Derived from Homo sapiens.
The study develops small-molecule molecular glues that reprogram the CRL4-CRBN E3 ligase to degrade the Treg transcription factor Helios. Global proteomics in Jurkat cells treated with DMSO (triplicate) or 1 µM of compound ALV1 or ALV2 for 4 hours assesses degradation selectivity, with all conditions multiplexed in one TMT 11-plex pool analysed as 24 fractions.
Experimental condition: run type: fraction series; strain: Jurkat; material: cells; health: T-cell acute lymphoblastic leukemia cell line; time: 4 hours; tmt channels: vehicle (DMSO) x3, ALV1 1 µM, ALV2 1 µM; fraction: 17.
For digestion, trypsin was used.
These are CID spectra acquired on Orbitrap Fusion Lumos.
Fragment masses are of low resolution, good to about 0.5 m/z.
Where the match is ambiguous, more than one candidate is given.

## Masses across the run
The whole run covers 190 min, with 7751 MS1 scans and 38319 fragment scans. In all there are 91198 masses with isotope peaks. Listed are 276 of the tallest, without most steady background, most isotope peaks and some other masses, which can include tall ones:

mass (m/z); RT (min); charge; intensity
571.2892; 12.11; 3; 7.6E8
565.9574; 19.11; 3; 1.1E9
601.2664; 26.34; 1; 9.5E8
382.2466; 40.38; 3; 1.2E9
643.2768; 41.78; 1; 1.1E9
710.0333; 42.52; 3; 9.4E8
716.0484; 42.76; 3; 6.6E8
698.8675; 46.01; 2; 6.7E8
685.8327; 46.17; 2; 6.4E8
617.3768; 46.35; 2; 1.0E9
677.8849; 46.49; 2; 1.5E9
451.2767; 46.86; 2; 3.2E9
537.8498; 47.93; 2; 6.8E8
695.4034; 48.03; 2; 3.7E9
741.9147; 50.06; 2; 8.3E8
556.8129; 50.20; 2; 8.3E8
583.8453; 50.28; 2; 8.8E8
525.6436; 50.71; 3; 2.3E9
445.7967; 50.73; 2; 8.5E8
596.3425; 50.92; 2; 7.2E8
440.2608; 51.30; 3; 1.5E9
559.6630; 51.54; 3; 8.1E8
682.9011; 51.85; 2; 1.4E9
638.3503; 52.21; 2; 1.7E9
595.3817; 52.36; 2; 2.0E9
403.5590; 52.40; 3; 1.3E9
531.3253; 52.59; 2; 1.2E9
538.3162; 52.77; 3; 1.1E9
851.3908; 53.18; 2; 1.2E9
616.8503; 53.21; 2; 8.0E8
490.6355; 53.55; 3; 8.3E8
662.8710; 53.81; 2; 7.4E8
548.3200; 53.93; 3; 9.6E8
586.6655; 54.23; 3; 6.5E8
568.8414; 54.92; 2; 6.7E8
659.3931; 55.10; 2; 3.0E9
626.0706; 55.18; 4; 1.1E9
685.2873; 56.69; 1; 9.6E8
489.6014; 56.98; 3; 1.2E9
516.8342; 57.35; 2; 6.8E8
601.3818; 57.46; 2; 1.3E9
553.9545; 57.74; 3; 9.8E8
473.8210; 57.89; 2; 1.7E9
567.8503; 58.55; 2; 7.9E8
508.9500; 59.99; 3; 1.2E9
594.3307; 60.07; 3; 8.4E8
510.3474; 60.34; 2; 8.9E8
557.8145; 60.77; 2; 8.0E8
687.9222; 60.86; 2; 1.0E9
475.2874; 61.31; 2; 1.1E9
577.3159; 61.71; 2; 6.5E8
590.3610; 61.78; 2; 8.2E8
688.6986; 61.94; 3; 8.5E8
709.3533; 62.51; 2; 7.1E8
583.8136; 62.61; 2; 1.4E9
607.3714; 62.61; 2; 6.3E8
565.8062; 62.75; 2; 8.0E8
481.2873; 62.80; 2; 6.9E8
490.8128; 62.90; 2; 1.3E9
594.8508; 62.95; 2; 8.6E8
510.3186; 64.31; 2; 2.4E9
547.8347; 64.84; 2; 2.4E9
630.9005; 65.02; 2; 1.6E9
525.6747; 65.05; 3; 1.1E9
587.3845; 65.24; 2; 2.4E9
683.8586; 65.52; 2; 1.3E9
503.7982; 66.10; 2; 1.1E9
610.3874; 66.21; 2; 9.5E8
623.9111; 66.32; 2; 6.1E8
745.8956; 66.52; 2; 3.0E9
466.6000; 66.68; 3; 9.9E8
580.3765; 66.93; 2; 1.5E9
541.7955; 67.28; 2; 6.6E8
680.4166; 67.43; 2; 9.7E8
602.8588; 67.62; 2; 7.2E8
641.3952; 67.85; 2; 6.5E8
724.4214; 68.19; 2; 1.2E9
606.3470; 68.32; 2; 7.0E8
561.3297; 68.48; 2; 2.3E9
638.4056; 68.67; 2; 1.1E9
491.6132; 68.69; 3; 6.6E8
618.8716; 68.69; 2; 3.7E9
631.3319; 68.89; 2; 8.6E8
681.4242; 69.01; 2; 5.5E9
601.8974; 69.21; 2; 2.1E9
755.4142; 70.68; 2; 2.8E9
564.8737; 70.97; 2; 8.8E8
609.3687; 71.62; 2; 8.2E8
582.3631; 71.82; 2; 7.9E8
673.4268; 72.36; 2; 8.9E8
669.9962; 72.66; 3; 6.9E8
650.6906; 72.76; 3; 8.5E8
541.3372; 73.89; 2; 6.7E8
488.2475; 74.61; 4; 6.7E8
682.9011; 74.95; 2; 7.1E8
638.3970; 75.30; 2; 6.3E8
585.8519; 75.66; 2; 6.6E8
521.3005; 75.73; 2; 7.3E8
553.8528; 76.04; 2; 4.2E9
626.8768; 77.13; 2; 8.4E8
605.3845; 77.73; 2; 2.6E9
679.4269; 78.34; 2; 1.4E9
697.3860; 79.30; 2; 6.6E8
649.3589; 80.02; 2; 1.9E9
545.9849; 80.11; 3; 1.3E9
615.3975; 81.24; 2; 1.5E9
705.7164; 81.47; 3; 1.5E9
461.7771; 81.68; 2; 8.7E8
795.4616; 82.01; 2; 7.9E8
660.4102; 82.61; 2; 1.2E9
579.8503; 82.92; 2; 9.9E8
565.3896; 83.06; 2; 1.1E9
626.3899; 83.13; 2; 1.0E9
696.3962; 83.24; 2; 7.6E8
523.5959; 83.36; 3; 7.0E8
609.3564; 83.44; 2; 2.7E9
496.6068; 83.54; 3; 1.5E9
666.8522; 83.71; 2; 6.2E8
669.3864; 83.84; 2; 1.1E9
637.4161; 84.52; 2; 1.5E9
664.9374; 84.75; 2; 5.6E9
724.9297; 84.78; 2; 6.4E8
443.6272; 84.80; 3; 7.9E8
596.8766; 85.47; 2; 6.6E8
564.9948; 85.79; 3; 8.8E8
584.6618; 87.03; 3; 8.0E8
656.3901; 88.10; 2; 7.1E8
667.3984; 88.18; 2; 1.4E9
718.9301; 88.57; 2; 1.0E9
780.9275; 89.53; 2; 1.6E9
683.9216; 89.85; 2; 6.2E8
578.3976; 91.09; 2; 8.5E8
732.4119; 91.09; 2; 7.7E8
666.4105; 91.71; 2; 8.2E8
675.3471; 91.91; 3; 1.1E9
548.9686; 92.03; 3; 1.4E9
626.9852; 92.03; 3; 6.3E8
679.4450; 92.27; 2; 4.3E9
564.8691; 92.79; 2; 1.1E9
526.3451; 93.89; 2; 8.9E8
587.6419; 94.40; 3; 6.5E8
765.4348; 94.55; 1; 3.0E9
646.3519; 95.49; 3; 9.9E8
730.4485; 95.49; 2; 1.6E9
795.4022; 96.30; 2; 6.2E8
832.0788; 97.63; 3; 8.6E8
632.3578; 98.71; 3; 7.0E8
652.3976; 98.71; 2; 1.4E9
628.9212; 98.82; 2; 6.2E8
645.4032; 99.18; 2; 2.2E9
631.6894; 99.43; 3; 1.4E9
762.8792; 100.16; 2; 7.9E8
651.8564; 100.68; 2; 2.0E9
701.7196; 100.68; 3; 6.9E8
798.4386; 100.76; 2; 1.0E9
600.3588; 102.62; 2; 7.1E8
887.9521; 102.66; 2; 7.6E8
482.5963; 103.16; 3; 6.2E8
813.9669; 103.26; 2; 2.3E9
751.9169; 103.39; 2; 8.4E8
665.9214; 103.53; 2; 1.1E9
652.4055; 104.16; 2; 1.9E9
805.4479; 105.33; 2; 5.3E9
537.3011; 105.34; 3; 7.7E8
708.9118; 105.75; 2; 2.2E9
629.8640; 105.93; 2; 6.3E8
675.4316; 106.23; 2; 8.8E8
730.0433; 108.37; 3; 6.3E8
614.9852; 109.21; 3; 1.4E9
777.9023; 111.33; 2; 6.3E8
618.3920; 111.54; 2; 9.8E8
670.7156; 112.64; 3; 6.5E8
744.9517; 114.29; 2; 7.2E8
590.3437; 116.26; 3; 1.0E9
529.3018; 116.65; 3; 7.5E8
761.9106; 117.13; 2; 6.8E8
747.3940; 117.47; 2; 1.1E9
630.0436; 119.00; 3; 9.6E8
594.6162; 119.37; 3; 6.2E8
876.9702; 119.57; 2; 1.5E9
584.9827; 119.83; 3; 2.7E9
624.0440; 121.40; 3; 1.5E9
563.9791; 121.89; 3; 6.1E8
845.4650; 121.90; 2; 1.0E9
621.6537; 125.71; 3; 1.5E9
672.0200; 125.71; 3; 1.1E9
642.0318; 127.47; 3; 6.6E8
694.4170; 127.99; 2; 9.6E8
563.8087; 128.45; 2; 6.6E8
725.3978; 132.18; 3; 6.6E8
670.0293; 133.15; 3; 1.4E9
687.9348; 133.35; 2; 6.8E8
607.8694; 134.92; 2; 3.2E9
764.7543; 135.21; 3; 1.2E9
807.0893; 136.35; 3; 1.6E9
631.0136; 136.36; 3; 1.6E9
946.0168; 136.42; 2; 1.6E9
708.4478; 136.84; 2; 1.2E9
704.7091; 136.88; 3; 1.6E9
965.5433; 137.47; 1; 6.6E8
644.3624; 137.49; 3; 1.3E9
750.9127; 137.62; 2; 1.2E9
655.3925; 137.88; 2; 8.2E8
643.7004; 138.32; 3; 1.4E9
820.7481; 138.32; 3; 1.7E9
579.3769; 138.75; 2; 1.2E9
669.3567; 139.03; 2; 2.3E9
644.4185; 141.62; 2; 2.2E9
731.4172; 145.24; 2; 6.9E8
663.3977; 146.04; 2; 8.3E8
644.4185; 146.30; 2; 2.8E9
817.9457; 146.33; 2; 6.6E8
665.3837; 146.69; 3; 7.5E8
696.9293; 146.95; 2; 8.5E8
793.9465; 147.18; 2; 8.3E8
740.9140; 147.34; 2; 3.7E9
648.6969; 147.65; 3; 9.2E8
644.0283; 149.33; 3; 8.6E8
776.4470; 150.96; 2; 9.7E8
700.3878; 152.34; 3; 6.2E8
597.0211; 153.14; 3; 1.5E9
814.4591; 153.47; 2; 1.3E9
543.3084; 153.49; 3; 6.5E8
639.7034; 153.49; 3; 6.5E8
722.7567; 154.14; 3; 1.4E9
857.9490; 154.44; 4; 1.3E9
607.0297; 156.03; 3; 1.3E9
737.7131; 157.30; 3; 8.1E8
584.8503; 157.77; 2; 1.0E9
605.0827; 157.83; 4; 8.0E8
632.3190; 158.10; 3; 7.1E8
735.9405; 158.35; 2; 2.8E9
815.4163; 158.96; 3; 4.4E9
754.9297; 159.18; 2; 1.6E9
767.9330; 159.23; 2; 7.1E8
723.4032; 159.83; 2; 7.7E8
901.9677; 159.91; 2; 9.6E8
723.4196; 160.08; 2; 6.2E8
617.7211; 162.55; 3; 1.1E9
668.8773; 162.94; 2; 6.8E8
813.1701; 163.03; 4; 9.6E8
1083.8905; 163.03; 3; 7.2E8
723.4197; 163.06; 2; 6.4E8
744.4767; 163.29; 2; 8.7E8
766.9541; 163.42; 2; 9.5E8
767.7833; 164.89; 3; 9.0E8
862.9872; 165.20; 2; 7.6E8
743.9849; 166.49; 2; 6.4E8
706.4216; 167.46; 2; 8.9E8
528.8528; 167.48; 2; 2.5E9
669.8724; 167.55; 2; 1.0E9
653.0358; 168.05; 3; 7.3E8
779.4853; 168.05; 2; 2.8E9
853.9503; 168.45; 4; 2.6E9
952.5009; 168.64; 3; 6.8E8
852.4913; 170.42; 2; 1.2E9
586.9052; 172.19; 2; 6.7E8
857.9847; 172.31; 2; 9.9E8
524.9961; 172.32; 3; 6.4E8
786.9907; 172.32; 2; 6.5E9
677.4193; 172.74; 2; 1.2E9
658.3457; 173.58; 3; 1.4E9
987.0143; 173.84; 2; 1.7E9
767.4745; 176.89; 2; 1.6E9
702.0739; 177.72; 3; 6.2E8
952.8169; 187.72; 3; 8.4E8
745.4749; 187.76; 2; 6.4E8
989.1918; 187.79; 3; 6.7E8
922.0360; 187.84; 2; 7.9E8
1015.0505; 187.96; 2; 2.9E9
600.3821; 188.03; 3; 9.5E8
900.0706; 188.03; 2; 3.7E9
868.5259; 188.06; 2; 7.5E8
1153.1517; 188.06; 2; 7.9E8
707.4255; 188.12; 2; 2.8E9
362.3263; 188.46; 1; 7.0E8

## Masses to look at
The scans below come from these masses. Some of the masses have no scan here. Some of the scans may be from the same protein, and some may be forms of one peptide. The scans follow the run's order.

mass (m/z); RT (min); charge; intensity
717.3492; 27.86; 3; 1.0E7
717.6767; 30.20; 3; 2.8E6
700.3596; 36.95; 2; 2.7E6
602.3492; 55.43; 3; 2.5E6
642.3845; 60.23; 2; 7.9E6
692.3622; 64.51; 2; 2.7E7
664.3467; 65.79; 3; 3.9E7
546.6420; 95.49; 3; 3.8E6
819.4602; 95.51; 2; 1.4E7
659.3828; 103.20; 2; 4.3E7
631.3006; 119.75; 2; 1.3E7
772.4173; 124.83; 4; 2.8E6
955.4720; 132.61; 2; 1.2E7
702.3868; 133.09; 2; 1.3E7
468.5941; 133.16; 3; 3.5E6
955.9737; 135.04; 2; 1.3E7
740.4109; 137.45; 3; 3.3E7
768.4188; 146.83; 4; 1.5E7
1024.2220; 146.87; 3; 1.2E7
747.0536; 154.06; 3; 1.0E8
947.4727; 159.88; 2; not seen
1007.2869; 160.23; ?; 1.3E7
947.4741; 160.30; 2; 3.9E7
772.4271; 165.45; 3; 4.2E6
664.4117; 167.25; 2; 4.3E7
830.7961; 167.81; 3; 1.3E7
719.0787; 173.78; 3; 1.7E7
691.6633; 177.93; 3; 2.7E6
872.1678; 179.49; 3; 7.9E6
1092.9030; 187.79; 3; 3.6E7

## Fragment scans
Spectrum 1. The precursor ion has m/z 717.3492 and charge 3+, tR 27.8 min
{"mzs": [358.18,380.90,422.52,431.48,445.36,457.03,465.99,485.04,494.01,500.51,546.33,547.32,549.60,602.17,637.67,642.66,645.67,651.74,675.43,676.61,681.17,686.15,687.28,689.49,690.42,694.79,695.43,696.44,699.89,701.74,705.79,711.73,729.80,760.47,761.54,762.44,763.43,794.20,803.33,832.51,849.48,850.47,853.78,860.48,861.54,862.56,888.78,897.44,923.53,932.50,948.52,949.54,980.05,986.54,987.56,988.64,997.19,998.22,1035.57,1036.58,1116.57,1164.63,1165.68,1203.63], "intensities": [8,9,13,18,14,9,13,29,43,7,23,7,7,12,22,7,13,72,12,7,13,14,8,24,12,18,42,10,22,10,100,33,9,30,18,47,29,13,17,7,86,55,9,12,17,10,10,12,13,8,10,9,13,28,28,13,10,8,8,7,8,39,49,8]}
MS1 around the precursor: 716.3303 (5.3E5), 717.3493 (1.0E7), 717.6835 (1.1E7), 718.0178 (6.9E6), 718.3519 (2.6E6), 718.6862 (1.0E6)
Possible identities:
1. (tmt)-QSPFATSSEHSSENGSLR [99%]
Source protein: B-cell lymphoma/leukemia 11B (BCL11B, Q9C0K0)
Peak annotations:
| m/z | ion |
|---|---|
| 849.48 | y8+ |
| 651.74 | b10++ |
| 850.47 | y8+ iso1 |
| 762.44 | y7+ |
| 494.01 | y9++ |
| 1164.63 | b9+ |
| 711.73 | prec-H2O+++ |
| 760.47 | b5+ |
| 763.43 | y7+ iso1 |
| 986.54 | y9+ |
| 689.49 | b4+ |
| 546.33 | y5+ |
| 694.79 | b11++ |
| 761.54 | b5+ iso1 |
| 861.54 | b6+ |
| 445.36 | b2+ |
| 645.67 | y12++ |
| 675.43 | y6+ |
| 690.42 | b4+ iso1 |
| 602.17 | y11++ |
| 862.56 | b6+ iso1 |
| 948.52 | b7+ |
| 853.78 | y16++ |
| 1035.57 | b8+ |
| 547.32 | y5+ iso1 |
| 676.61 | y6+ iso1 |
| 832.51 | y8-NH3+ |

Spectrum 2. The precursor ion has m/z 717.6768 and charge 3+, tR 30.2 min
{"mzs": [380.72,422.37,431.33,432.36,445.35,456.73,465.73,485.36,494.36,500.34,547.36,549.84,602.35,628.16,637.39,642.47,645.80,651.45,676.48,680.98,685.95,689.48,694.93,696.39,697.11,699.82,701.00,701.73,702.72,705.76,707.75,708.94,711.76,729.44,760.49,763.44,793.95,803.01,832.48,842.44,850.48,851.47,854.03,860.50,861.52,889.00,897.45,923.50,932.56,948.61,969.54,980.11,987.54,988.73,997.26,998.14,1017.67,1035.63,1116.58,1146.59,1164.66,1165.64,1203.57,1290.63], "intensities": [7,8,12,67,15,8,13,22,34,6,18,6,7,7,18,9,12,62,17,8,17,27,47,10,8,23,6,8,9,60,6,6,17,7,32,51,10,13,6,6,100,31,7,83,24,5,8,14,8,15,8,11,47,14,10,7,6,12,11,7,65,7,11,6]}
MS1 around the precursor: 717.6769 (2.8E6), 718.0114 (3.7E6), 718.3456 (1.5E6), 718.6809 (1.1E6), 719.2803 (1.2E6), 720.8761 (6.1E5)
Against scan 1, this peptide measures about 0.98 Da heavier. Recurring here: that scan's b8+, b9+, b10++, b11++, y9++, y11++, y12++ and y16++.
Possible identities:
1. (tmt)-QSPFATSSEHSSEN(deam)GSLR [99%]
Source protein: B-cell lymphoma/leukemia 11B (BCL11B, Q9C0K0)
Peak annotations:
| m/z | ion |
|---|---|
| 850.48 | y8+ |
| 860.50 | b14++ |
| 432.36 | y4+ |
| 1164.66 | b9+ |
| 651.45 | b10++ |
| 763.44 | y7+ |
| 987.54 | y9+ |
| 694.93 | b11++ |
| 494.36 | y9++ |
| 760.49 | b5+ |
| 851.47 | y8+ iso1 |
| 689.48 | b4+ |
| 485.36 | y9-H2O++ |
| 547.36 | y5+ |
| 676.48 | y6+ |
| 711.76 | prec-H2O+++ |
| 685.95 | b11-H2O++ |
| 948.61 | b7+ |
| 445.35 | b2+ |
| 923.50 | b16-H2O++ |
| 988.73 | y9+ iso1 |
| 803.01 | b13++ |
| 431.33 | b6++ or y12+++ |
| 1035.63 | b8+ |
| 645.80 | y12++ |
| 980.11 | b17-H2O++ |
| 1203.57 | y11+ |
| 1116.58 | y10+ |
| 793.95 | b13-H2O++ |
| 696.39 | y13++ |
| 642.47 | b10-H2O++ |
| 932.56 | b16++ |
| 897.45 | y17++ |
| 969.54 | y9-H2O+ |
| 602.35 | y11++ |
| 854.03 | y16++ |
| 1146.59 | b9-H2O+ |
| 729.44 | b12-H2O++ |
| 1165.64 | b9+ iso1 |
| 832.48 | y8-H2O+ |
| 1017.67 | b8-H2O+ |
| 549.84 | y10-H2O++ |
| 1290.63 | y12+ |

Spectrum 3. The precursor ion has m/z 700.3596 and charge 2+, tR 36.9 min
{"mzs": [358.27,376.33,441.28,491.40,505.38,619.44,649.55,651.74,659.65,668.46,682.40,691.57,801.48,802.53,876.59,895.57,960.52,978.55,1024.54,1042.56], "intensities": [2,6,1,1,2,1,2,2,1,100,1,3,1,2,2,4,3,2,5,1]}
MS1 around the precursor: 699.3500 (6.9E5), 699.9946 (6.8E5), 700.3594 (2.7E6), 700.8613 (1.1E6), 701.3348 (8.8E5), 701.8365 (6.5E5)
Possible identities:
1. (tmt)-QM(ox)PFC(cam)DK(tmt) [90%]
Source protein: Interleukin-1 receptor-associated kinase 4 (IRAK4, Q9NWZ3)
Peak annotations:
| m/z | ion |
|---|---|
| 376.33 | y1+ |
| 895.57 | y5+ |
| 691.57 | prec-H2O++ |
| 505.38 | b2+ |
| 491.40 | y2+ |

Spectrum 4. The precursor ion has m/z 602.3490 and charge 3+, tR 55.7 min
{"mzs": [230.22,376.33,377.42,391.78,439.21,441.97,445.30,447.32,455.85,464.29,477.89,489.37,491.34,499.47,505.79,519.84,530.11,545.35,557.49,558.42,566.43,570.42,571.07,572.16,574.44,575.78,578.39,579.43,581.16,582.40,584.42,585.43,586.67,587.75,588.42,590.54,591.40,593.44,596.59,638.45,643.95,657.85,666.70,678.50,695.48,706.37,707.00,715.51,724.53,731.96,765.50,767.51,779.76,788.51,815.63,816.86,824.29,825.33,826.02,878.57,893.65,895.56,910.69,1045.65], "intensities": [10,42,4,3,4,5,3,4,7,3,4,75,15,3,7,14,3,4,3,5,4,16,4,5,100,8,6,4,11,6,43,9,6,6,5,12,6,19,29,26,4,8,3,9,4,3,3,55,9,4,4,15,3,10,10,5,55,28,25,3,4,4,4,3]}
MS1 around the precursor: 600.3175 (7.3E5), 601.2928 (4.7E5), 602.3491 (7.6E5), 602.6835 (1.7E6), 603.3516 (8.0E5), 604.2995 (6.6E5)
Possible identities:
1. (tmt)-LRPVSQQEFDK(tmt) [99%]
Source protein: G-patch domain and KOW motifs-containing protein (GPKOW, Q92917)
Peak annotations:
| m/z | ion |
|---|---|
| 715.51 | b10++ |
| 584.42 | b8++ |
| 376.33 | y1+ |
| 638.45 | y3+ |
| 491.34 | y2+ |
| 767.51 | y4+ |
| 519.84 | b7++ |
| 678.50 | b4-NH3+ |
| 455.85 | b6++ |
| 895.56 | y5+ |
| 377.42 | y1+ iso1 |
| 695.48 | b4+ |
| 910.69 | b6+ |
| 765.50 | b5-NH3+ |
| 893.65 | b6-NH3+ |
| 731.96 | y10++ |
| 391.78 | b5++ |
| 499.47 | b2+ |

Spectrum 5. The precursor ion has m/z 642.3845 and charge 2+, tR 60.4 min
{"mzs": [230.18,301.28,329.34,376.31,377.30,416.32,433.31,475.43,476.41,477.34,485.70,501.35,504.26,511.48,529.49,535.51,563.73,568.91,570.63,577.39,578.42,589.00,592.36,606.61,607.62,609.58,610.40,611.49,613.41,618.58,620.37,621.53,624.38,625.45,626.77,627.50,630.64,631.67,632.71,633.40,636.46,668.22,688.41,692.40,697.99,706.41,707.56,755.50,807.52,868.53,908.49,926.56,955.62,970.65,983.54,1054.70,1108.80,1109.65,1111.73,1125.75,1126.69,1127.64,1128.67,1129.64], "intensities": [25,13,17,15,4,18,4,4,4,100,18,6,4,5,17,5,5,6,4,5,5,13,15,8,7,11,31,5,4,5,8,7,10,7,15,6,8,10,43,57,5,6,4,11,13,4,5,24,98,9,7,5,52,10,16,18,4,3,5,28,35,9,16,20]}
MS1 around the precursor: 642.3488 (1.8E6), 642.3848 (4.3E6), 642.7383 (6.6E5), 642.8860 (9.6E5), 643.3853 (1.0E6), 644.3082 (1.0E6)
Possible identities:
1. (tmt)-VSIYDTK(tmt) [98%]
Source protein: T-cell surface antigen CD2 (CD2, P06729)
Peak annotations:
| m/z | ion |
|---|---|
| 477.34 | y2+ |
| 807.52 | b5+ |
| 633.40 | prec-H2O++ |
| 955.62 | y6+ |
| 755.50 | y4+ |
| 416.32 | b2+ |
| 329.34 | b1+ |
| 529.49 | b3+ |
| 376.31 | y1+ |
| 592.36 | y3+ |
| 301.28 | a1+ |
| 692.40 | b4+ |
| 868.53 | y5+ |
| 908.49 | b6+ |
| 501.35 | a3+ |
| 511.48 | b3-H2O+ |
| 377.30 | y1+ iso1 |

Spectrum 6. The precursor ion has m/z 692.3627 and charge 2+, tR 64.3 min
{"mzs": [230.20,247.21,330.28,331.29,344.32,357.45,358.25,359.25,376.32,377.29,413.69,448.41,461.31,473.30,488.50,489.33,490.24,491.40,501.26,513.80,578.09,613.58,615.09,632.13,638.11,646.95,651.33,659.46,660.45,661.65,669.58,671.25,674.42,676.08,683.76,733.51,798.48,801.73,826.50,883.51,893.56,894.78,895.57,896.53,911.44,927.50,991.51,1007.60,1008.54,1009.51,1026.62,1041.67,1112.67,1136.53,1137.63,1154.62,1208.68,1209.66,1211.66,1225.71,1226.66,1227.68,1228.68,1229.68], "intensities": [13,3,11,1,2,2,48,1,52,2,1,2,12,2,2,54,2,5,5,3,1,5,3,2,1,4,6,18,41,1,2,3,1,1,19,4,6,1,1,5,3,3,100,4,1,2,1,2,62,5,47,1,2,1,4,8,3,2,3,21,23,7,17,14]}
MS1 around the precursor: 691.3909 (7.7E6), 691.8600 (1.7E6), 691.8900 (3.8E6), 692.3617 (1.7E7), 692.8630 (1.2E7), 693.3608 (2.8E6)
Compared with scan 3, the neutral mass is about 15.99 Da lighter. Recurring here: that scan's y1+, y2+ and y5+. Shifted by that mass: that scan's b2+ to 489.33.
Possible identities:
1. (tmt)-QMPFC(cam)DK(tmt) [99%]
Source protein: Interleukin-1 receptor-associated kinase 4 (IRAK4, Q9NWZ3)
Peak annotations:
| m/z | ion |
|---|---|
| 895.57 | y5+ |
| 1008.54 | b6+ |
| 489.33 | b2+ |
| 376.32 | y1+ |
| 358.25 | b1+ |
| 1026.62 | y6+ |
| 683.76 | prec-H2O++ |
| 461.31 | a2+ |
| 330.28 | a1+ |
| 651.33 | y3+ |
| 798.48 | y4+ |
| 491.40 | y2+ |
| 733.51 | b4+ |
| 896.53 | y5+ iso1 |
| 893.56 | b5+ |
| 513.80 | y6++ |
| 473.30 | y2-H2O+ |
| 448.41 | y5++ |
| 490.24 | b2+ iso1 |
| 377.29 | y1+ iso1 |

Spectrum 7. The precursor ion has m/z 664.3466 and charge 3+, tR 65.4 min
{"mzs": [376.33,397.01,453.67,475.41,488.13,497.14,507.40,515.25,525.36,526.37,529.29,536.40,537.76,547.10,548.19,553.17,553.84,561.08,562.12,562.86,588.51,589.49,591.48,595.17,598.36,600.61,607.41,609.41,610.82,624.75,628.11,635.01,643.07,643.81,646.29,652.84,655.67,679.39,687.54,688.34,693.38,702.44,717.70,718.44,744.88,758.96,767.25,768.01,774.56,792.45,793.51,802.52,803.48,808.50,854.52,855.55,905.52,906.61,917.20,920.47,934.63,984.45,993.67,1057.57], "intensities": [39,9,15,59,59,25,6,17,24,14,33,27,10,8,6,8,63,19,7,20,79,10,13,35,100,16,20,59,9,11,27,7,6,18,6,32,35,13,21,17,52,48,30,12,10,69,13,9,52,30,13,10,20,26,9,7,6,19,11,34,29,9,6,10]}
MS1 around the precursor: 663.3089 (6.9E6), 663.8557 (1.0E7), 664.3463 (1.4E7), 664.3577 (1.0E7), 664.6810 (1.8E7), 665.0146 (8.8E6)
Possible identities:
1. (tmt)-SC(cam)WEQHC(cam)SVLVK(tmt) [99%]
Source protein: E3 ubiquitin-protein ligase ARIH2 (ARIH2, O95376)
Peak annotations:
| m/z | ion |
|---|---|
| 588.51 | y3+ |
| 758.96 | b10++ |
| 609.41 | b7++ |
| 475.41 | y2+ |
| 693.38 | b9-H2O++ |
| 774.56 | y5+ |
| 702.44 | b9++ |
| 376.33 | y1+ |
| 920.47 | b5+ |
| 529.29 | b6++ |
| 652.84 | b8++ |
| 792.45 | b4+ |
| 934.63 | y6+ |
| 536.40 | y7++ |
| 808.50 | b11++ |
| 687.54 | y4+ |
| 643.81 | b8-H2O++ |
| 600.61 | y8++ |
| 793.51 | b4+ iso1 |
| 1057.57 | b6+ |
| 589.49 | y3+ iso1 |
| 646.29 | b3-NH3+ |

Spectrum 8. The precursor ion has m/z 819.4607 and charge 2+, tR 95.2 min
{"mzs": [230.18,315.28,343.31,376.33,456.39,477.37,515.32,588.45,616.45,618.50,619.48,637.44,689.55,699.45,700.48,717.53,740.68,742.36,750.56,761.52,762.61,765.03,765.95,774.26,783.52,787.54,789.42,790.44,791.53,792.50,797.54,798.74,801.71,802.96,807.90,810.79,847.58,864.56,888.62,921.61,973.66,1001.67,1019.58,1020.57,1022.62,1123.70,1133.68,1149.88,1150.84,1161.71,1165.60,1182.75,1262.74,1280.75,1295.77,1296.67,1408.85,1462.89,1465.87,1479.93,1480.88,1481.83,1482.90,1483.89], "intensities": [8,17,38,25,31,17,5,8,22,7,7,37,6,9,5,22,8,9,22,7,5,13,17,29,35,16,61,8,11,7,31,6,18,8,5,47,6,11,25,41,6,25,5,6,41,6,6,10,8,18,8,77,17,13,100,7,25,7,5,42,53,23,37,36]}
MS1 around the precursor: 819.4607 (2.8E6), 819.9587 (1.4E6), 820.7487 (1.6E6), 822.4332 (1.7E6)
Possible identities:
1. (tmt)-ILC(cam)TGNLC(cam)TK(tmt) [99%]
Source protein: Vacuolar protein sorting-associated protein 29 (VPS29, Q9UBQ0)
Peak annotations:
| m/z | ion |
|---|---|
| 1295.77 | y9+ |
| 1182.75 | y8+ |
| 810.79 | prec-H2O++ |
| 1022.62 | y7+ |
| 921.61 | y6+ |
| 343.31 | b1+ |
| 637.44 | y3+ |
| 456.39 | b2+ |
| 1001.67 | b7+ |
| 888.62 | b6+ |
| 376.33 | y1+ |
| 717.53 | b4+ |
| 616.45 | b3+ |
| 750.56 | y4+ |
| 1161.71 | b8+ |
| 1262.74 | b9+ |
| 477.37 | y2+ |
| 315.28 | a1+ |
| 864.56 | y5+ |
| 699.45 | b4-H2O+ |
| 588.45 | a3+ |
| 1165.60 | y8-NH3+ |
| 1296.67 | y9+ iso1 |
| 847.58 | y5-NH3+ |
| 973.66 | a7+ |
| 689.55 | a4+ |
| 1133.68 | a8+ |

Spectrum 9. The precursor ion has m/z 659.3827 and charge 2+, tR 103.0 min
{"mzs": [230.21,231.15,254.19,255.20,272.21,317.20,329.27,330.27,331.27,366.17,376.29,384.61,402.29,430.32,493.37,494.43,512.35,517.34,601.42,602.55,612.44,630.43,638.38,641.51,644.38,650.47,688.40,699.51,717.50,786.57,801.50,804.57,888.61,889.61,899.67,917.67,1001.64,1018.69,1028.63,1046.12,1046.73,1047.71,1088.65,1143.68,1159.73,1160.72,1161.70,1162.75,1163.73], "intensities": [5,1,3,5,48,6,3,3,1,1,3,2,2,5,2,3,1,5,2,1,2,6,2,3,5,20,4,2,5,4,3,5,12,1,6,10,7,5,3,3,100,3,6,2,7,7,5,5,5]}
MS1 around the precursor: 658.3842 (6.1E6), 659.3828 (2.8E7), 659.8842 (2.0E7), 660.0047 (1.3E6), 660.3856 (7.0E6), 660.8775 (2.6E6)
Possible identities:
1. (tmt)-SISLSSLEPR [99%]
Source protein: Neurobeachin-like protein 2 (NBEAL2, Q6ZNJ1)
Peak annotations:
| m/z | ion |
|---|---|
| 1046.73 | b8+ |
| 272.21 | y2+ |
| 650.47 | prec-H2O++ |
| 888.61 | y8+ |
| 917.67 | b7+ |
| 1001.64 | y9+ |
| 317.20 | b1+ |
| 630.43 | b4+ |
| 899.67 | b7-H2O+ |
| 804.57 | b6+ |
| 1018.69 | a8+ |
| 255.20 | y2-NH3+ |
| 430.32 | b2+ |
| 517.34 | b3+ |
| 717.50 | b5+ |
| 688.40 | y6+ |
| 786.57 | b6-H2O+ |
| 1047.71 | b8+ iso1 |
| 1028.63 | b8-H2O+ |
| 801.50 | y7+ |
| 254.19 | y2-H2O+ |
| 402.29 | a2+ |
| 601.42 | y5+ |
| 699.51 | b5-H2O+ |
| 612.44 | b4-H2O+ |
| 1143.68 | b9+ |

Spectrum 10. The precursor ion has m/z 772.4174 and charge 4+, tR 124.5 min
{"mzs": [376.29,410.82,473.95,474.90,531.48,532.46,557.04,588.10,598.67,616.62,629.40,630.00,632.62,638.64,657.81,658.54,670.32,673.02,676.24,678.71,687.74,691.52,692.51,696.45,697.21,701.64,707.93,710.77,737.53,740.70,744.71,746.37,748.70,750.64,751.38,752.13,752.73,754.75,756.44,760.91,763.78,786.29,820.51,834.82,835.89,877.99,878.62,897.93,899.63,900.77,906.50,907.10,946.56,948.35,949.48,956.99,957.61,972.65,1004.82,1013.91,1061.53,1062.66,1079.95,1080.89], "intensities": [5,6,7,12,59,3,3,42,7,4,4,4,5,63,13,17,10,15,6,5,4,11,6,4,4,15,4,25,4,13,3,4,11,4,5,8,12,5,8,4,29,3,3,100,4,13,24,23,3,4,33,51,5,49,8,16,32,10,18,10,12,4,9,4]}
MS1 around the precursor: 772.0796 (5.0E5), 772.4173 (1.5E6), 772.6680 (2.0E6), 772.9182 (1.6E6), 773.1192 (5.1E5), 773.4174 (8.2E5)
Possible identities:
1. (tmt)-NM(ox)TVEQLLTGSPTSPTVEPEK(tmt)PTR [90%]
Source protein: (E3-independent) E2 ubiquitin-conjugating enzyme (UBE2O, Q9C0C9)
Peak annotations:
| m/z | ion |
|---|---|
| 834.82 | y13++ |
| 638.64 | y16+++ or b9++ |
| 531.48 | b7++ |
| 948.35 | b6+ or y16-H2O++ |
| 588.10 | b8++ |
| 906.50 | y15++ |
| 1004.82 | y17-H2O++ |
| 956.99 | y16++ |
| 877.99 | y14++ |
| 1061.53 | b7+ |
| 474.90 | b6++ |
| 691.52 | b4+ |
| 1013.91 | y17++ |
| 692.51 | b4+ iso1 |
| 1062.66 | b7+ iso1 |
| 820.51 | b5+ |
| 786.29 | y12++ |

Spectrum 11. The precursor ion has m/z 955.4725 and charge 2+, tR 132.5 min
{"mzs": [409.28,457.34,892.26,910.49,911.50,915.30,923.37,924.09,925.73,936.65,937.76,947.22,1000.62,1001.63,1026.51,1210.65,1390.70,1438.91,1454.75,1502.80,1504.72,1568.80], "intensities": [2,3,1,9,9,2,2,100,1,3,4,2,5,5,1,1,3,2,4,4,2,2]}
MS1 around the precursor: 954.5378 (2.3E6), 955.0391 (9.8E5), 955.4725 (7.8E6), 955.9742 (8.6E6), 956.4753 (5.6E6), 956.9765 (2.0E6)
Possible identities:
1. (tmt)-LNPM(ox)AIDSPAMDFSR [60%]
Source protein: B-cell lymphoma/leukemia 11B (BCL11B, Q9C0K0), if the peptide is right
Peak annotations:
| m/z | ion |
|---|---|
| 910.49 | y8+ |
| 1000.62 | b7+ |
| 457.34 | b2+ |
| 409.28 | y3+ |

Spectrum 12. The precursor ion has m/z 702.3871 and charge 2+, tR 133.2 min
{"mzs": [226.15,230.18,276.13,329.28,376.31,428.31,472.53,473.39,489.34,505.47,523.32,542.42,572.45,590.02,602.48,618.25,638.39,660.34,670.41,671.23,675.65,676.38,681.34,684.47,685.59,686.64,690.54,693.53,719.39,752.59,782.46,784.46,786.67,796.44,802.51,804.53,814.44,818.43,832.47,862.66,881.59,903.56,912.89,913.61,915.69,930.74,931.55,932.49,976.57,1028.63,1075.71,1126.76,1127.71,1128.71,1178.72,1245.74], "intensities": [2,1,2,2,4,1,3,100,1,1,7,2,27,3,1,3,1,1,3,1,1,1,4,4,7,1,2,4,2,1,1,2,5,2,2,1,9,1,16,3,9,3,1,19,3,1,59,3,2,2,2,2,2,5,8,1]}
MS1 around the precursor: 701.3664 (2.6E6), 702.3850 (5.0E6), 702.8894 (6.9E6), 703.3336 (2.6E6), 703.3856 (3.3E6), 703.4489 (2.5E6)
Possible identities:
1. EDMLETLVPK(tmt) [99%]
Source protein: G-patch domain and KOW motifs-containing protein (GPKOW, Q92917)
Peak annotations:
| m/z | ion |
|---|---|
| 473.39 | y2+ |
| 931.55 | b8+ |
| 572.45 | y3+ |
| 913.61 | b8-H2O+ |
| 832.47 | b7+ |
| 814.44 | b7-H2O+ |
| 685.59 | y4+ |
| 786.67 | y5+ |
| 693.53 | prec-H2O++ |
| 618.25 | b5+ |
| 932.49 | b8+ iso1 |
| 915.69 | y6+ |
| 903.56 | a8+ |
| 1028.63 | b9+ |
| 719.39 | b6+ |
| 686.64 | y4+ iso1 |

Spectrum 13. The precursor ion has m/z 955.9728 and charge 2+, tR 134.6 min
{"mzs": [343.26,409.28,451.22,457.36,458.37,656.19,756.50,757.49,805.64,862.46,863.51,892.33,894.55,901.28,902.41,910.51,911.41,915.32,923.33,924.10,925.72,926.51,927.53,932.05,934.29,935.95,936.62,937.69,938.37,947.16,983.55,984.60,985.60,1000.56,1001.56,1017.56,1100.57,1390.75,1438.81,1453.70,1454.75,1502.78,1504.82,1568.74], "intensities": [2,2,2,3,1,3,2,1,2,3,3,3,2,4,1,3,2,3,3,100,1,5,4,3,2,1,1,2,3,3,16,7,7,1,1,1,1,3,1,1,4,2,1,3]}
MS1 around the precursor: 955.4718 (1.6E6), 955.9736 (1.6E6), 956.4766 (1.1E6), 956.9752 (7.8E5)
Possible identities:
1. (tmt)-LNPMAIDSPAM(ox)DFSR as its M+1 isotope [55%]
2. (tmt)-LNPM(ox)AIDSPAMDFSR as its M+1 isotope [5%]
Source protein: B-cell lymphoma/leukemia 11B (BCL11B, Q9C0K0), if the peptide is right
Peak annotations, taking the likeliest candidate:
| m/z | ion |
|---|---|
| 926.51 | y8+ |
| 457.36 | b2+ |
| 409.28 | y3+ |
| 458.37 | b2+ iso1 |

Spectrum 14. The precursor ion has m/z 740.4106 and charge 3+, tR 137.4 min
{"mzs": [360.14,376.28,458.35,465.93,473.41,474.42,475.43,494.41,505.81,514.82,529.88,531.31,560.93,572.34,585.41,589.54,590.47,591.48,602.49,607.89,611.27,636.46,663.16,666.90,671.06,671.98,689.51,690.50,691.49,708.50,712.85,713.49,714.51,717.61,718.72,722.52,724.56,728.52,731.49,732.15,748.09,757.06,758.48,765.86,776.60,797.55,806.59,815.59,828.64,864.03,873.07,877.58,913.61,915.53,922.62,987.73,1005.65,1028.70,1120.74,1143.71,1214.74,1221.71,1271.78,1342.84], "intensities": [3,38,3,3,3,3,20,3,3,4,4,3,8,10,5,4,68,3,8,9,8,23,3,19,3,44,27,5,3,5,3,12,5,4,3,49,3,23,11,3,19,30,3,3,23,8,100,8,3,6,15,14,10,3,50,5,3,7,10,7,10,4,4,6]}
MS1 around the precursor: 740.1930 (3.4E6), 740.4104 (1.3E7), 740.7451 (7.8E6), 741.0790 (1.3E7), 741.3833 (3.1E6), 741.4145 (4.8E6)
Possible identities:
1. (tmt)-ELIENSLDAGATSVDVK(tmt) [99%]
Source protein: PMS1 protein homolog 1 (PMS1, P54277)
Peak annotations:
| m/z | ion |
|---|---|
| 806.59 | b14-H2O++ |
| 590.47 | y3+ |
| 922.62 | b16++ |
| 722.52 | b12++ |
| 671.98 | b11++ |
| 376.28 | y1+ |
| 757.06 | b13-H2O++ |
| 689.51 | y4+ |
| 636.46 | b10++ |
| 776.60 | y5+ |
| 475.43 | y2+ |
| 873.07 | b15++ |
| 877.58 | y6+ |
| 713.49 | b12-H2O++ |
| 572.34 | b8++ or y3-H2O+ |
| 1214.74 | b9+ |
| 913.61 | b16-H2O++ |
| 607.89 | b9++ |
| 815.59 | b14++ |
| 1028.70 | b7+ |
| 1143.71 | b8+ |
| 1342.84 | b11+ |
| 864.03 | b15-H2O++ |
| 690.50 | y4+ iso1 |
| 585.41 | b3+ |
| 1271.78 | b10+ |
| 529.88 | y9-H2O++ |
| 591.48 | y3+ iso1 |
| 1005.65 | y8+ |
| 828.64 | b5+ |
| 758.48 | y5-H2O+ |
| 494.41 | y8-H2O++ |
| 915.53 | b6+ |

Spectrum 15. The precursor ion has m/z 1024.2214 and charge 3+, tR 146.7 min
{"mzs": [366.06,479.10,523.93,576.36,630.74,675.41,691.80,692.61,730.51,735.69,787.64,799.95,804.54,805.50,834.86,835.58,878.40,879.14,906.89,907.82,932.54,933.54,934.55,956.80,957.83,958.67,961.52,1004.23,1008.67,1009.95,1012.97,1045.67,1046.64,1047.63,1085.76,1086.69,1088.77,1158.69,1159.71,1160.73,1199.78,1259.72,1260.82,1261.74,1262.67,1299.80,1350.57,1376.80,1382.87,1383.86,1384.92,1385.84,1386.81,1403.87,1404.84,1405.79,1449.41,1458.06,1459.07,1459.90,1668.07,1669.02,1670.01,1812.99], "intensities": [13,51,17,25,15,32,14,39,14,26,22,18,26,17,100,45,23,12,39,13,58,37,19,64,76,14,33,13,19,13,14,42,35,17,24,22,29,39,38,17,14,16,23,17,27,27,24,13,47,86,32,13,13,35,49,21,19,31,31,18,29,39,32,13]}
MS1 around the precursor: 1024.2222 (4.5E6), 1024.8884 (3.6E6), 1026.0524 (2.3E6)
Against scan 10, the neutral mass is about 16.00 Da lighter. Recurring here: scan 10's y13++, y14++ and y15++. Shifted by that mass: scan 10's b4+ to 675.41, b5+ to 804.54, b7+ to 1045.67.
Possible identities:
1. (tmt)-NMTVEQLLTGSPTSPTVEPEK(tmt)PTR [99%]
Source protein: (E3-independent) E2 ubiquitin-conjugating enzyme (UBE2O, Q9C0C9)
Peak annotations:
| m/z | ion |
|---|---|
| 834.86 | y13++ |
| 956.80 | y6+ |
| 932.54 | b6+ |
| 479.10 | y6++ |
| 1382.87 | y10+ |
| 1045.67 | b7+ |
| 906.89 | y15++ |
| 1158.69 | b8+ |
| 933.54 | b6+ iso1 |
| 1403.87 | b11+ |
| 1046.64 | b7+ iso1 |
| 675.41 | b4+ |
| 1668.07 | y13+ |
| 1299.80 | b10-NH3+ |
| 735.69 | y11++ |
| 804.54 | b5+ |
| 576.36 | b3+ |
| 1085.76 | y7+ |
| 878.40 | y14++ |
| 805.50 | b5+ iso1 |
| 1259.72 | b9+ |
| 730.51 | y4+ |
| 366.06 | y4++ |

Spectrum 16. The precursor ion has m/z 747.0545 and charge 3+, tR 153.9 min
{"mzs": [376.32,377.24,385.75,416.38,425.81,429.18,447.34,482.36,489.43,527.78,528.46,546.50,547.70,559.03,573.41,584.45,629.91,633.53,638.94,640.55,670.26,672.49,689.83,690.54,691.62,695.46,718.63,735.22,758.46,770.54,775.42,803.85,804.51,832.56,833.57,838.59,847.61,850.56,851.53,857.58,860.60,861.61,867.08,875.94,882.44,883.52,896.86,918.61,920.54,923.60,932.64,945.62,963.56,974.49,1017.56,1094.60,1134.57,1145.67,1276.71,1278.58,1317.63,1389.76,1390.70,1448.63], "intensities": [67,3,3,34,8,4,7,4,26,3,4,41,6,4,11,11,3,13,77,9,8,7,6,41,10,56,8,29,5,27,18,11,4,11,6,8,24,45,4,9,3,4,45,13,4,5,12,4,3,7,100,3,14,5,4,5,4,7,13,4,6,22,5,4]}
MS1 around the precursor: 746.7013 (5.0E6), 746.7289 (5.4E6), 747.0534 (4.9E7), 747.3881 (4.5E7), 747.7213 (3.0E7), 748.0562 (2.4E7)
Possible identities: unassigned

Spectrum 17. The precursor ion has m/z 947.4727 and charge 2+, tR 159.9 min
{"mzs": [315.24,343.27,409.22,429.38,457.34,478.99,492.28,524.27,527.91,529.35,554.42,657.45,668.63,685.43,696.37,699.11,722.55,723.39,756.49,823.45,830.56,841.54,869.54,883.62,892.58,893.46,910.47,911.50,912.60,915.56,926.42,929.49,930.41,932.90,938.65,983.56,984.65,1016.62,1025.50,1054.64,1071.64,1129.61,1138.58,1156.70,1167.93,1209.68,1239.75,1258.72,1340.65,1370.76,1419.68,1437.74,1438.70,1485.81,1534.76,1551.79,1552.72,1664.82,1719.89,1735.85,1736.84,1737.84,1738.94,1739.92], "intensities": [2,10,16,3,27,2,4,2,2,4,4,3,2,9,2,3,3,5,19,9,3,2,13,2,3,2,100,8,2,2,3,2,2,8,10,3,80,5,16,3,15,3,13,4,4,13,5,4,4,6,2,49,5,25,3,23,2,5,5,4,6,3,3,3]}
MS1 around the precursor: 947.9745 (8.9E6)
Possible identities:
1. (tmt)-LNPMAIDSPAMDFSR [99%]
Source protein: B-cell lymphoma/leukemia 11B (BCL11B, Q9C0K0)
Peak annotations:
| m/z | ion |
|---|---|
| 910.47 | y8+ |
| 984.65 | b7+ |
| 1437.74 | y13+ |
| 457.34 | b2+ |
| 1485.81 | b12+ |
| 1551.79 | y14+ |
| 756.49 | b5+ |
| 1025.50 | y9+ |
| 409.22 | y3+ |
| 1071.64 | b8+ |
| 1209.68 | y11+ |
| 869.54 | b6+ |
| 1138.58 | y10+ |
| 343.27 | b1+ |
| 938.65 | prec-H2O++ |
| 823.45 | y7+ |
| 685.43 | b4+ |
| 911.50 | y8+ iso1 |
| 1370.76 | b11+ |
| 1438.70 | y13+ iso1 |
| 1239.75 | b10+ |
| 1719.89 | b14+ |
| 1340.65 | y12+ |
| 554.42 | b3+ |
| 1054.64 | b8-NH3+ |
| 892.58 | y8-H2O+ |
| 429.38 | a2+ |
| 657.45 | a4+ |
| 1534.76 | y14-NH3+ |
| 841.54 | a6+ |
| 524.27 | y4+ |
| 1419.68 | y13-H2O+ |
| 315.24 | a1+ |
| 1552.72 | y14+ iso1 |

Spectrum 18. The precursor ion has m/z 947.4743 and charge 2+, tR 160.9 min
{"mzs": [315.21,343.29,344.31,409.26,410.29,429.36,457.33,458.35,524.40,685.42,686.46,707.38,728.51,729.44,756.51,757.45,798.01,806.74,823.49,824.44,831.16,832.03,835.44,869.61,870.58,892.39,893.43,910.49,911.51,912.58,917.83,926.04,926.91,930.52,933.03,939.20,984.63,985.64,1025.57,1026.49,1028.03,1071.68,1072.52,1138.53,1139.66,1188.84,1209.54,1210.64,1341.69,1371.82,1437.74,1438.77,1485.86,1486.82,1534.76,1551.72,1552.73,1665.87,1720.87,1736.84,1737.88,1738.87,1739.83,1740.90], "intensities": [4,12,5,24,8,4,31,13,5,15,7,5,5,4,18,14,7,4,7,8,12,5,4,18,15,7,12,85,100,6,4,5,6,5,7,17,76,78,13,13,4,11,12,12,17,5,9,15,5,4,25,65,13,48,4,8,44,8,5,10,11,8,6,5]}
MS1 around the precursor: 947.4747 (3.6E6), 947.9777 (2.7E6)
Same precursor as scan 17. The peaks in common include scan 17's y4+, y7+, y8+, y9+, y10+, y11+, y13+ and y14+.
Possible identities:
1. (tmt)-LNPMAIDSPAMDFSR [99%]
Source protein: B-cell lymphoma/leukemia 11B (BCL11B, Q9C0K0)
Peak annotations:
| m/z | ion |
|---|---|
| 910.49 | y8+ |
| 984.63 | b7+ |
| 457.33 | b2+ |
| 1437.74 | y13+ |
| 409.26 | y3+ |
| 756.51 | b5+ |
| 869.61 | b6+ |
| 685.42 | b4+ |
| 1025.57 | y9+ |
| 1485.86 | b12+ |
| 893.43 | y8-NH3+ |
| 1138.53 | y10+ |
| 343.29 | b1+ |
| 1071.68 | b8+ |
| 1209.54 | y11+ |
| 410.29 | y3+ iso1 |
| 1551.72 | y14+ |
| 686.46 | b4+ iso1 |
| 892.39 | y8-H2O+ |
| 823.49 | y7+ |
| 524.40 | y4+ |
| 728.51 | a5+ |
| 1534.76 | y14-NH3+ |
| 429.36 | a2+ |
| 315.21 | a1+ |

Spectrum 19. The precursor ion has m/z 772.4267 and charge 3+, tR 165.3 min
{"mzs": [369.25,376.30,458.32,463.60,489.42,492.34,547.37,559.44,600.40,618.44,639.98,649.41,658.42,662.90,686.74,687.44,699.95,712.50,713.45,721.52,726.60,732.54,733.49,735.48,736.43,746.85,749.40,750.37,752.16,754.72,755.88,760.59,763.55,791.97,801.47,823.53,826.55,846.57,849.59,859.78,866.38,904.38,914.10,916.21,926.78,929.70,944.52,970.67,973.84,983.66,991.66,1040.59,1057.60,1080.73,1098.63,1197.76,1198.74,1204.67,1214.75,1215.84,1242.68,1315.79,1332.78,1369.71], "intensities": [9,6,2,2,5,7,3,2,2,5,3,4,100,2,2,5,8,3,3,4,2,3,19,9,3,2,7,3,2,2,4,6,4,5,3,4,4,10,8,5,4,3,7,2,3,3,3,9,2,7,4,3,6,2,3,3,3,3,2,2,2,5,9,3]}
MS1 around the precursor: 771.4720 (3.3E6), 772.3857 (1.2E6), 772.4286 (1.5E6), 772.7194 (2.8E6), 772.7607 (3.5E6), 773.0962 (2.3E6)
Possible identities:
1. (tmt)-LDTNSPSIFQHLDELK(tmt) [99%]
Source protein: Neurobeachin-like protein 2 (NBEAL2, Q6ZNJ1)
Peak annotations:
| m/z | ion |
|---|---|
| 733.49 | y4+ |
| 846.57 | y5+ |
| 735.48 | b11++ |
| 1332.78 | b10+ |
| 970.67 | b15++ |
| 849.59 | b13++ |
| 983.66 | y6+ |
| 914.10 | b14++ |
| 760.59 | b5+ |
| 1057.60 | b8+ |
| 376.30 | y1+ |
| 489.42 | y2+ |
| 791.97 | b12++ |
| 618.44 | y3+ |
| 1204.67 | b9+ |
| 929.70 | y14++ |
| 944.52 | b7+ |
| 458.32 | b2+ |
| 559.44 | b3+ |
| 600.40 | y3-H2O+ |

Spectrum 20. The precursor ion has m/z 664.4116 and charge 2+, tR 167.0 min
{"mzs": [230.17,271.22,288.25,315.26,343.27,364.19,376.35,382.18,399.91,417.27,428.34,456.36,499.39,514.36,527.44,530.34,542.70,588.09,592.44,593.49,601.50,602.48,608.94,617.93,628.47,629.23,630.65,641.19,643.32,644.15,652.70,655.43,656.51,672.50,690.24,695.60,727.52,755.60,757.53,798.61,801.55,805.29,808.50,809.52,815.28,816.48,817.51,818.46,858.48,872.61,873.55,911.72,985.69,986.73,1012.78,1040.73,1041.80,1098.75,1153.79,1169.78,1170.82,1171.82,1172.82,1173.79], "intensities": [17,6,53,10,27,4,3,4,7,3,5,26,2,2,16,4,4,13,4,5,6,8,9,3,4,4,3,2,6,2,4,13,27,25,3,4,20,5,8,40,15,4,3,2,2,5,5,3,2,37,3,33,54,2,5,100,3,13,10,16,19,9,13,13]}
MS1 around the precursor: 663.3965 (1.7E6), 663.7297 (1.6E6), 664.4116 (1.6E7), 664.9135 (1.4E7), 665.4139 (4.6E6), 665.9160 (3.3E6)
Possible identities:
1. (tmt)-LLAEAALELR [99%]
Source protein: Abscission/NoCut checkpoint regulator (ZFYVE19, Q96K21)
Peak annotations:
| m/z | ion |
|---|---|
| 1040.73 | b8+ |
| 985.69 | y9+ |
| 288.25 | y2+ |
| 798.61 | b6+ |
| 872.61 | y8+ |
| 911.72 | b7+ |
| 343.27 | b1+ |
| 656.51 | b4+ |
| 456.36 | b2+ |
| 672.50 | y6+ |
| 727.52 | b5+ |
| 527.44 | b3+ |
| 801.55 | y7+ |
| 315.26 | a1+ |
| 1153.79 | b9+ |
| 271.22 | y2-NH3+ |
| 601.50 | y5+ |
| 1012.78 | a8+ |
| 530.34 | y4+ |
| 628.47 | a4+ |
| 873.55 | y8+ iso1 |
| 417.27 | y3+ |
| 1041.80 | b8+ iso1 |
| 986.73 | y9+ iso1 |
| 499.39 | a3+ |

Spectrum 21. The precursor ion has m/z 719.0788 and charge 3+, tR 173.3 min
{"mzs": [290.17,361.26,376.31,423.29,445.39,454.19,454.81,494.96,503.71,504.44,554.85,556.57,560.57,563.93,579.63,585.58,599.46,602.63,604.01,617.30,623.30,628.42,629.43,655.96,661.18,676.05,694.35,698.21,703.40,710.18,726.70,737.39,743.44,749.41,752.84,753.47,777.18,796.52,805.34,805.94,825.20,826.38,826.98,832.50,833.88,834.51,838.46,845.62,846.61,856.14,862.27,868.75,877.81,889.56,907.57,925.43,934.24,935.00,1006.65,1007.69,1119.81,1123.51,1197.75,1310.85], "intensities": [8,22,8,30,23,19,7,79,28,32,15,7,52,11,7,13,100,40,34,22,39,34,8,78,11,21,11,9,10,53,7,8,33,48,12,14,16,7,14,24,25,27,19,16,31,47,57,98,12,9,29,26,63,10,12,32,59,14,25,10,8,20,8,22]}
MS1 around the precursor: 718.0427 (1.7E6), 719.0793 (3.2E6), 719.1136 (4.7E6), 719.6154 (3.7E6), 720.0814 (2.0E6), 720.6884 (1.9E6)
Possible identities:
1. (tmt)-ENAGVDPTLAIPMIQK(tmt) [90%]
Source protein: G-patch domain and KOW motifs-containing protein (GPKOW, Q92917)
Peak annotations:
| m/z | ion |
|---|---|
| 599.46 | b10++ or y3-H2O+ |
| 845.62 | y5+ |
| 655.96 | b11++ |
| 504.44 | y2+ |
| 423.29 | y5++ |
| 826.38 | b14++ |
| 445.39 | a2+ |
| 617.30 | y3+ |
| 1310.85 | b11+ |
| 554.85 | b9-H2O++ |
| 846.61 | y5+ iso1 |
| 563.93 | b9++ |
| 376.31 | y1+ |
| 1197.75 | b10+ |

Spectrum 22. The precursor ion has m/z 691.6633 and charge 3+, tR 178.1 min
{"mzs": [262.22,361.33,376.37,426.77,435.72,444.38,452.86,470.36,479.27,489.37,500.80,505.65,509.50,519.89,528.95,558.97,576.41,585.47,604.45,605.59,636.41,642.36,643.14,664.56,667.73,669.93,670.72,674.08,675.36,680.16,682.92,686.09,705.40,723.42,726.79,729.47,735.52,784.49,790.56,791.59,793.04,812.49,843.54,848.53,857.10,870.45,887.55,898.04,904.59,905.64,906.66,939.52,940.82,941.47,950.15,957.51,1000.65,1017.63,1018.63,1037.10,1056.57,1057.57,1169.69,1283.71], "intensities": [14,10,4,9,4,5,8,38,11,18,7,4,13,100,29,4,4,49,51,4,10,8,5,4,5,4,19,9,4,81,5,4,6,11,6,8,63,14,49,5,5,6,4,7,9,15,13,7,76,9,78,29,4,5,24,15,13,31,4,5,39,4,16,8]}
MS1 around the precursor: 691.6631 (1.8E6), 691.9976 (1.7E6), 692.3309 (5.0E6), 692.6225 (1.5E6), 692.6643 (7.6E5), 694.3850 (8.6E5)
Possible identities:
1. (tmt)-DC(cam)MSFSVLNWDQVSR [99%]
Source protein: Terminal nucleotidyltransferase 5C (TENT5C, Q5VWP2)
Peak annotations:
| m/z | ion |
|---|---|
| 519.89 | b7-H2O++ |
| 906.66 | b13++ |
| 904.59 | y7+ |
| 735.52 | b10++ |
| 604.45 | y5+ |
| 790.56 | y6+ |
| 585.47 | b8++ |
| 1056.57 | b7+ |
| 1017.63 | y8+ |
| 528.95 | b7++ |
| 939.52 | b6-H2O+ |
| 950.15 | b14++ |
| 489.37 | y4+ |
| 1169.69 | b8+ |
| 957.51 | b6+ |
| 870.45 | b5+ |
| 262.22 | y2+ |
| 509.50 | y8++ |
| 887.55 | y7-NH3+ |
| 723.42 | b4+ |
| 479.27 | b6++ |
| 361.33 | y3+ |
| 636.41 | b3+ |
| 905.64 | y7+ iso1 |
| 857.10 | b12++ |
| 452.86 | y7++ |
| 1283.71 | b9+ |
| 642.36 | b9++ |
| 705.40 | b4-H2O+ |
| 791.59 | y6+ iso1 |
| 793.04 | b11++ |
| 605.59 | y5+ iso1 |
| 558.97 | y9++ |
| 576.41 | b8-H2O++ |
| 1057.57 | b7+ iso1 |
| 1018.63 | y8+ iso1 |

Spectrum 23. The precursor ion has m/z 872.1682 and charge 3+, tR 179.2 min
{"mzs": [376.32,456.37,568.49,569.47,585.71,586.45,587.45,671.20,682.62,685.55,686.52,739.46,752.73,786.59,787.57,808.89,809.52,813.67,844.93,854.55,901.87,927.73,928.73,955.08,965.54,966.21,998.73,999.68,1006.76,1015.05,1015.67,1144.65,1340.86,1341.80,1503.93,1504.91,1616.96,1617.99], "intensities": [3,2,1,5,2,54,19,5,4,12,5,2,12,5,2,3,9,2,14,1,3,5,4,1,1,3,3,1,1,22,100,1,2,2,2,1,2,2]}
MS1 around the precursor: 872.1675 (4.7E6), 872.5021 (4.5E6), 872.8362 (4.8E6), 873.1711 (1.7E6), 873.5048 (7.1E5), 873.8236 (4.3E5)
Possible identities:
1. (tmt)-VGTVVTPDNDIYIAGGQVPLK(tmt) [99%]
Source protein: Kelch repeat and BTB domain-containing protein 2 (KBTBD2, Q8IY47)
Peak annotations:
| m/z | ion |
|---|---|
| 586.45 | b4+ or y3+ |
| 1015.05 | b18++ or y17++ |
| 844.93 | b14++ |
| 685.55 | y4+ or b5+ |
| 752.73 | b12++ |
| 927.73 | y7+ |
| 786.59 | b6+ |
| 671.20 | b11++ |
| 928.73 | y7+ iso1 |
| 376.32 | y1+ |
| 901.87 | b16++ |
| 1341.80 | b11+ iso1 |
| 1340.86 | b11+ |
| 813.67 | y5+ |
| 787.57 | b6+ iso1 |
| 1503.93 | b12+ |
| 1504.91 | b12+ iso1 |

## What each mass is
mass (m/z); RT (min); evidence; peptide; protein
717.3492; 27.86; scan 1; (tmt)-QSPFATSSEHSSENGSLR; BCL11B
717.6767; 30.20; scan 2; (tmt)-QSPFATSSEHSSEN(deam)GSLR; BCL11B
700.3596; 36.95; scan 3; (tmt)-QM(ox)PFC(cam)DK(tmt); IRAK4
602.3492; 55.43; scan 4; (tmt)-LRPVSQQEFDK(tmt); GPKOW
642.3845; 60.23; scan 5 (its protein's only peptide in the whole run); (tmt)-VSIYDTK(tmt); CD2 (rests on one peptide)
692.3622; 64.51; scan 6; (tmt)-QMPFC(cam)DK(tmt); IRAK4
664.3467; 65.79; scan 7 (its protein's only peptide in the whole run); (tmt)-SC(cam)WEQHC(cam)SVLVK(tmt); ARIH2 (rests on one peptide)
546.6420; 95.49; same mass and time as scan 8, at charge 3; (tmt)-ILC(cam)TGNLC(cam)TK(tmt); VPS29
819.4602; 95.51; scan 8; (tmt)-ILC(cam)TGNLC(cam)TK(tmt); VPS29
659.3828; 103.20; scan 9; (tmt)-SISLSSLEPR; NBEAL2
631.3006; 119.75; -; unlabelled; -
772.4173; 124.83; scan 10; (tmt)-NM(ox)TVEQLLTGSPTSPTVEPEK(tmt)PTR; UBE2O
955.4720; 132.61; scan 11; (tmt)-LNPM(ox)AIDSPAMDFSR (uncertain); BCL11B, if the peptide is right
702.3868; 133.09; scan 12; EDMLETLVPK(tmt); GPKOW
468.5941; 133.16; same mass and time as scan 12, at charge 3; EDMLETLVPK(tmt); GPKOW
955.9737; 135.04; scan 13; (tmt)-LNPMAIDSPAM(ox)DFSR as its M+1 isotope (uncertain); BCL11B, if the peptide is right
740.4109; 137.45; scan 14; (tmt)-ELIENSLDAGATSVDVK(tmt); PMS1
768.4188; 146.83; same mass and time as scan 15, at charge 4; (tmt)-NMTVEQLLTGSPTSPTVEPEK(tmt)PTR; UBE2O
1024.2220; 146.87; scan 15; (tmt)-NMTVEQLLTGSPTSPTVEPEK(tmt)PTR; UBE2O
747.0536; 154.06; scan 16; unlabelled; -
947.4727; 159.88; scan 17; (tmt)-LNPMAIDSPAMDFSR; BCL11B
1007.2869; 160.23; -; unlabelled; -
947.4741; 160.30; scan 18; (tmt)-LNPMAIDSPAMDFSR; BCL11B
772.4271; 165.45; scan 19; (tmt)-LDTNSPSIFQHLDELK(tmt); NBEAL2
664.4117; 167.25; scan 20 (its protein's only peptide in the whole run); (tmt)-LLAEAALELR; ZFYVE19 (rests on one peptide)
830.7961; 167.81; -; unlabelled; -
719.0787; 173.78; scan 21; (tmt)-ENAGVDPTLAIPMIQK(tmt); GPKOW
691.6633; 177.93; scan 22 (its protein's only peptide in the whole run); (tmt)-DC(cam)MSFSVLNWDQVSR; TENT5C (rests on one peptide)
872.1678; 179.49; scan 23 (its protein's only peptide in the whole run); (tmt)-VGTVVTPDNDIYIAGGQVPLK(tmt); KBTBD2 (rests on one peptide)
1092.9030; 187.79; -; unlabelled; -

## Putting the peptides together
- Scans 1, 2, 17 and 18: 2 peptides of B-cell lymphoma/leukemia 11B (BCL11B, Q9C0K0). These scans cover residues 351-365 and 734-751 of its 894 residues. Scans 11 and 13 may belong here too.
- Scans 4, 12 and 21: 3 peptides of G-patch domain and KOW motifs-containing protein (GPKOW, Q92917). These scans cover residues 120-135, 289-299 and 407-416 of its 476 residues.
- Scans 9 and 19: 2 peptides of Neurobeachin-like protein 2 (NBEAL2, Q6ZNJ1). These scans cover residues 37-46 and 2358-2373 of its 2754 residues.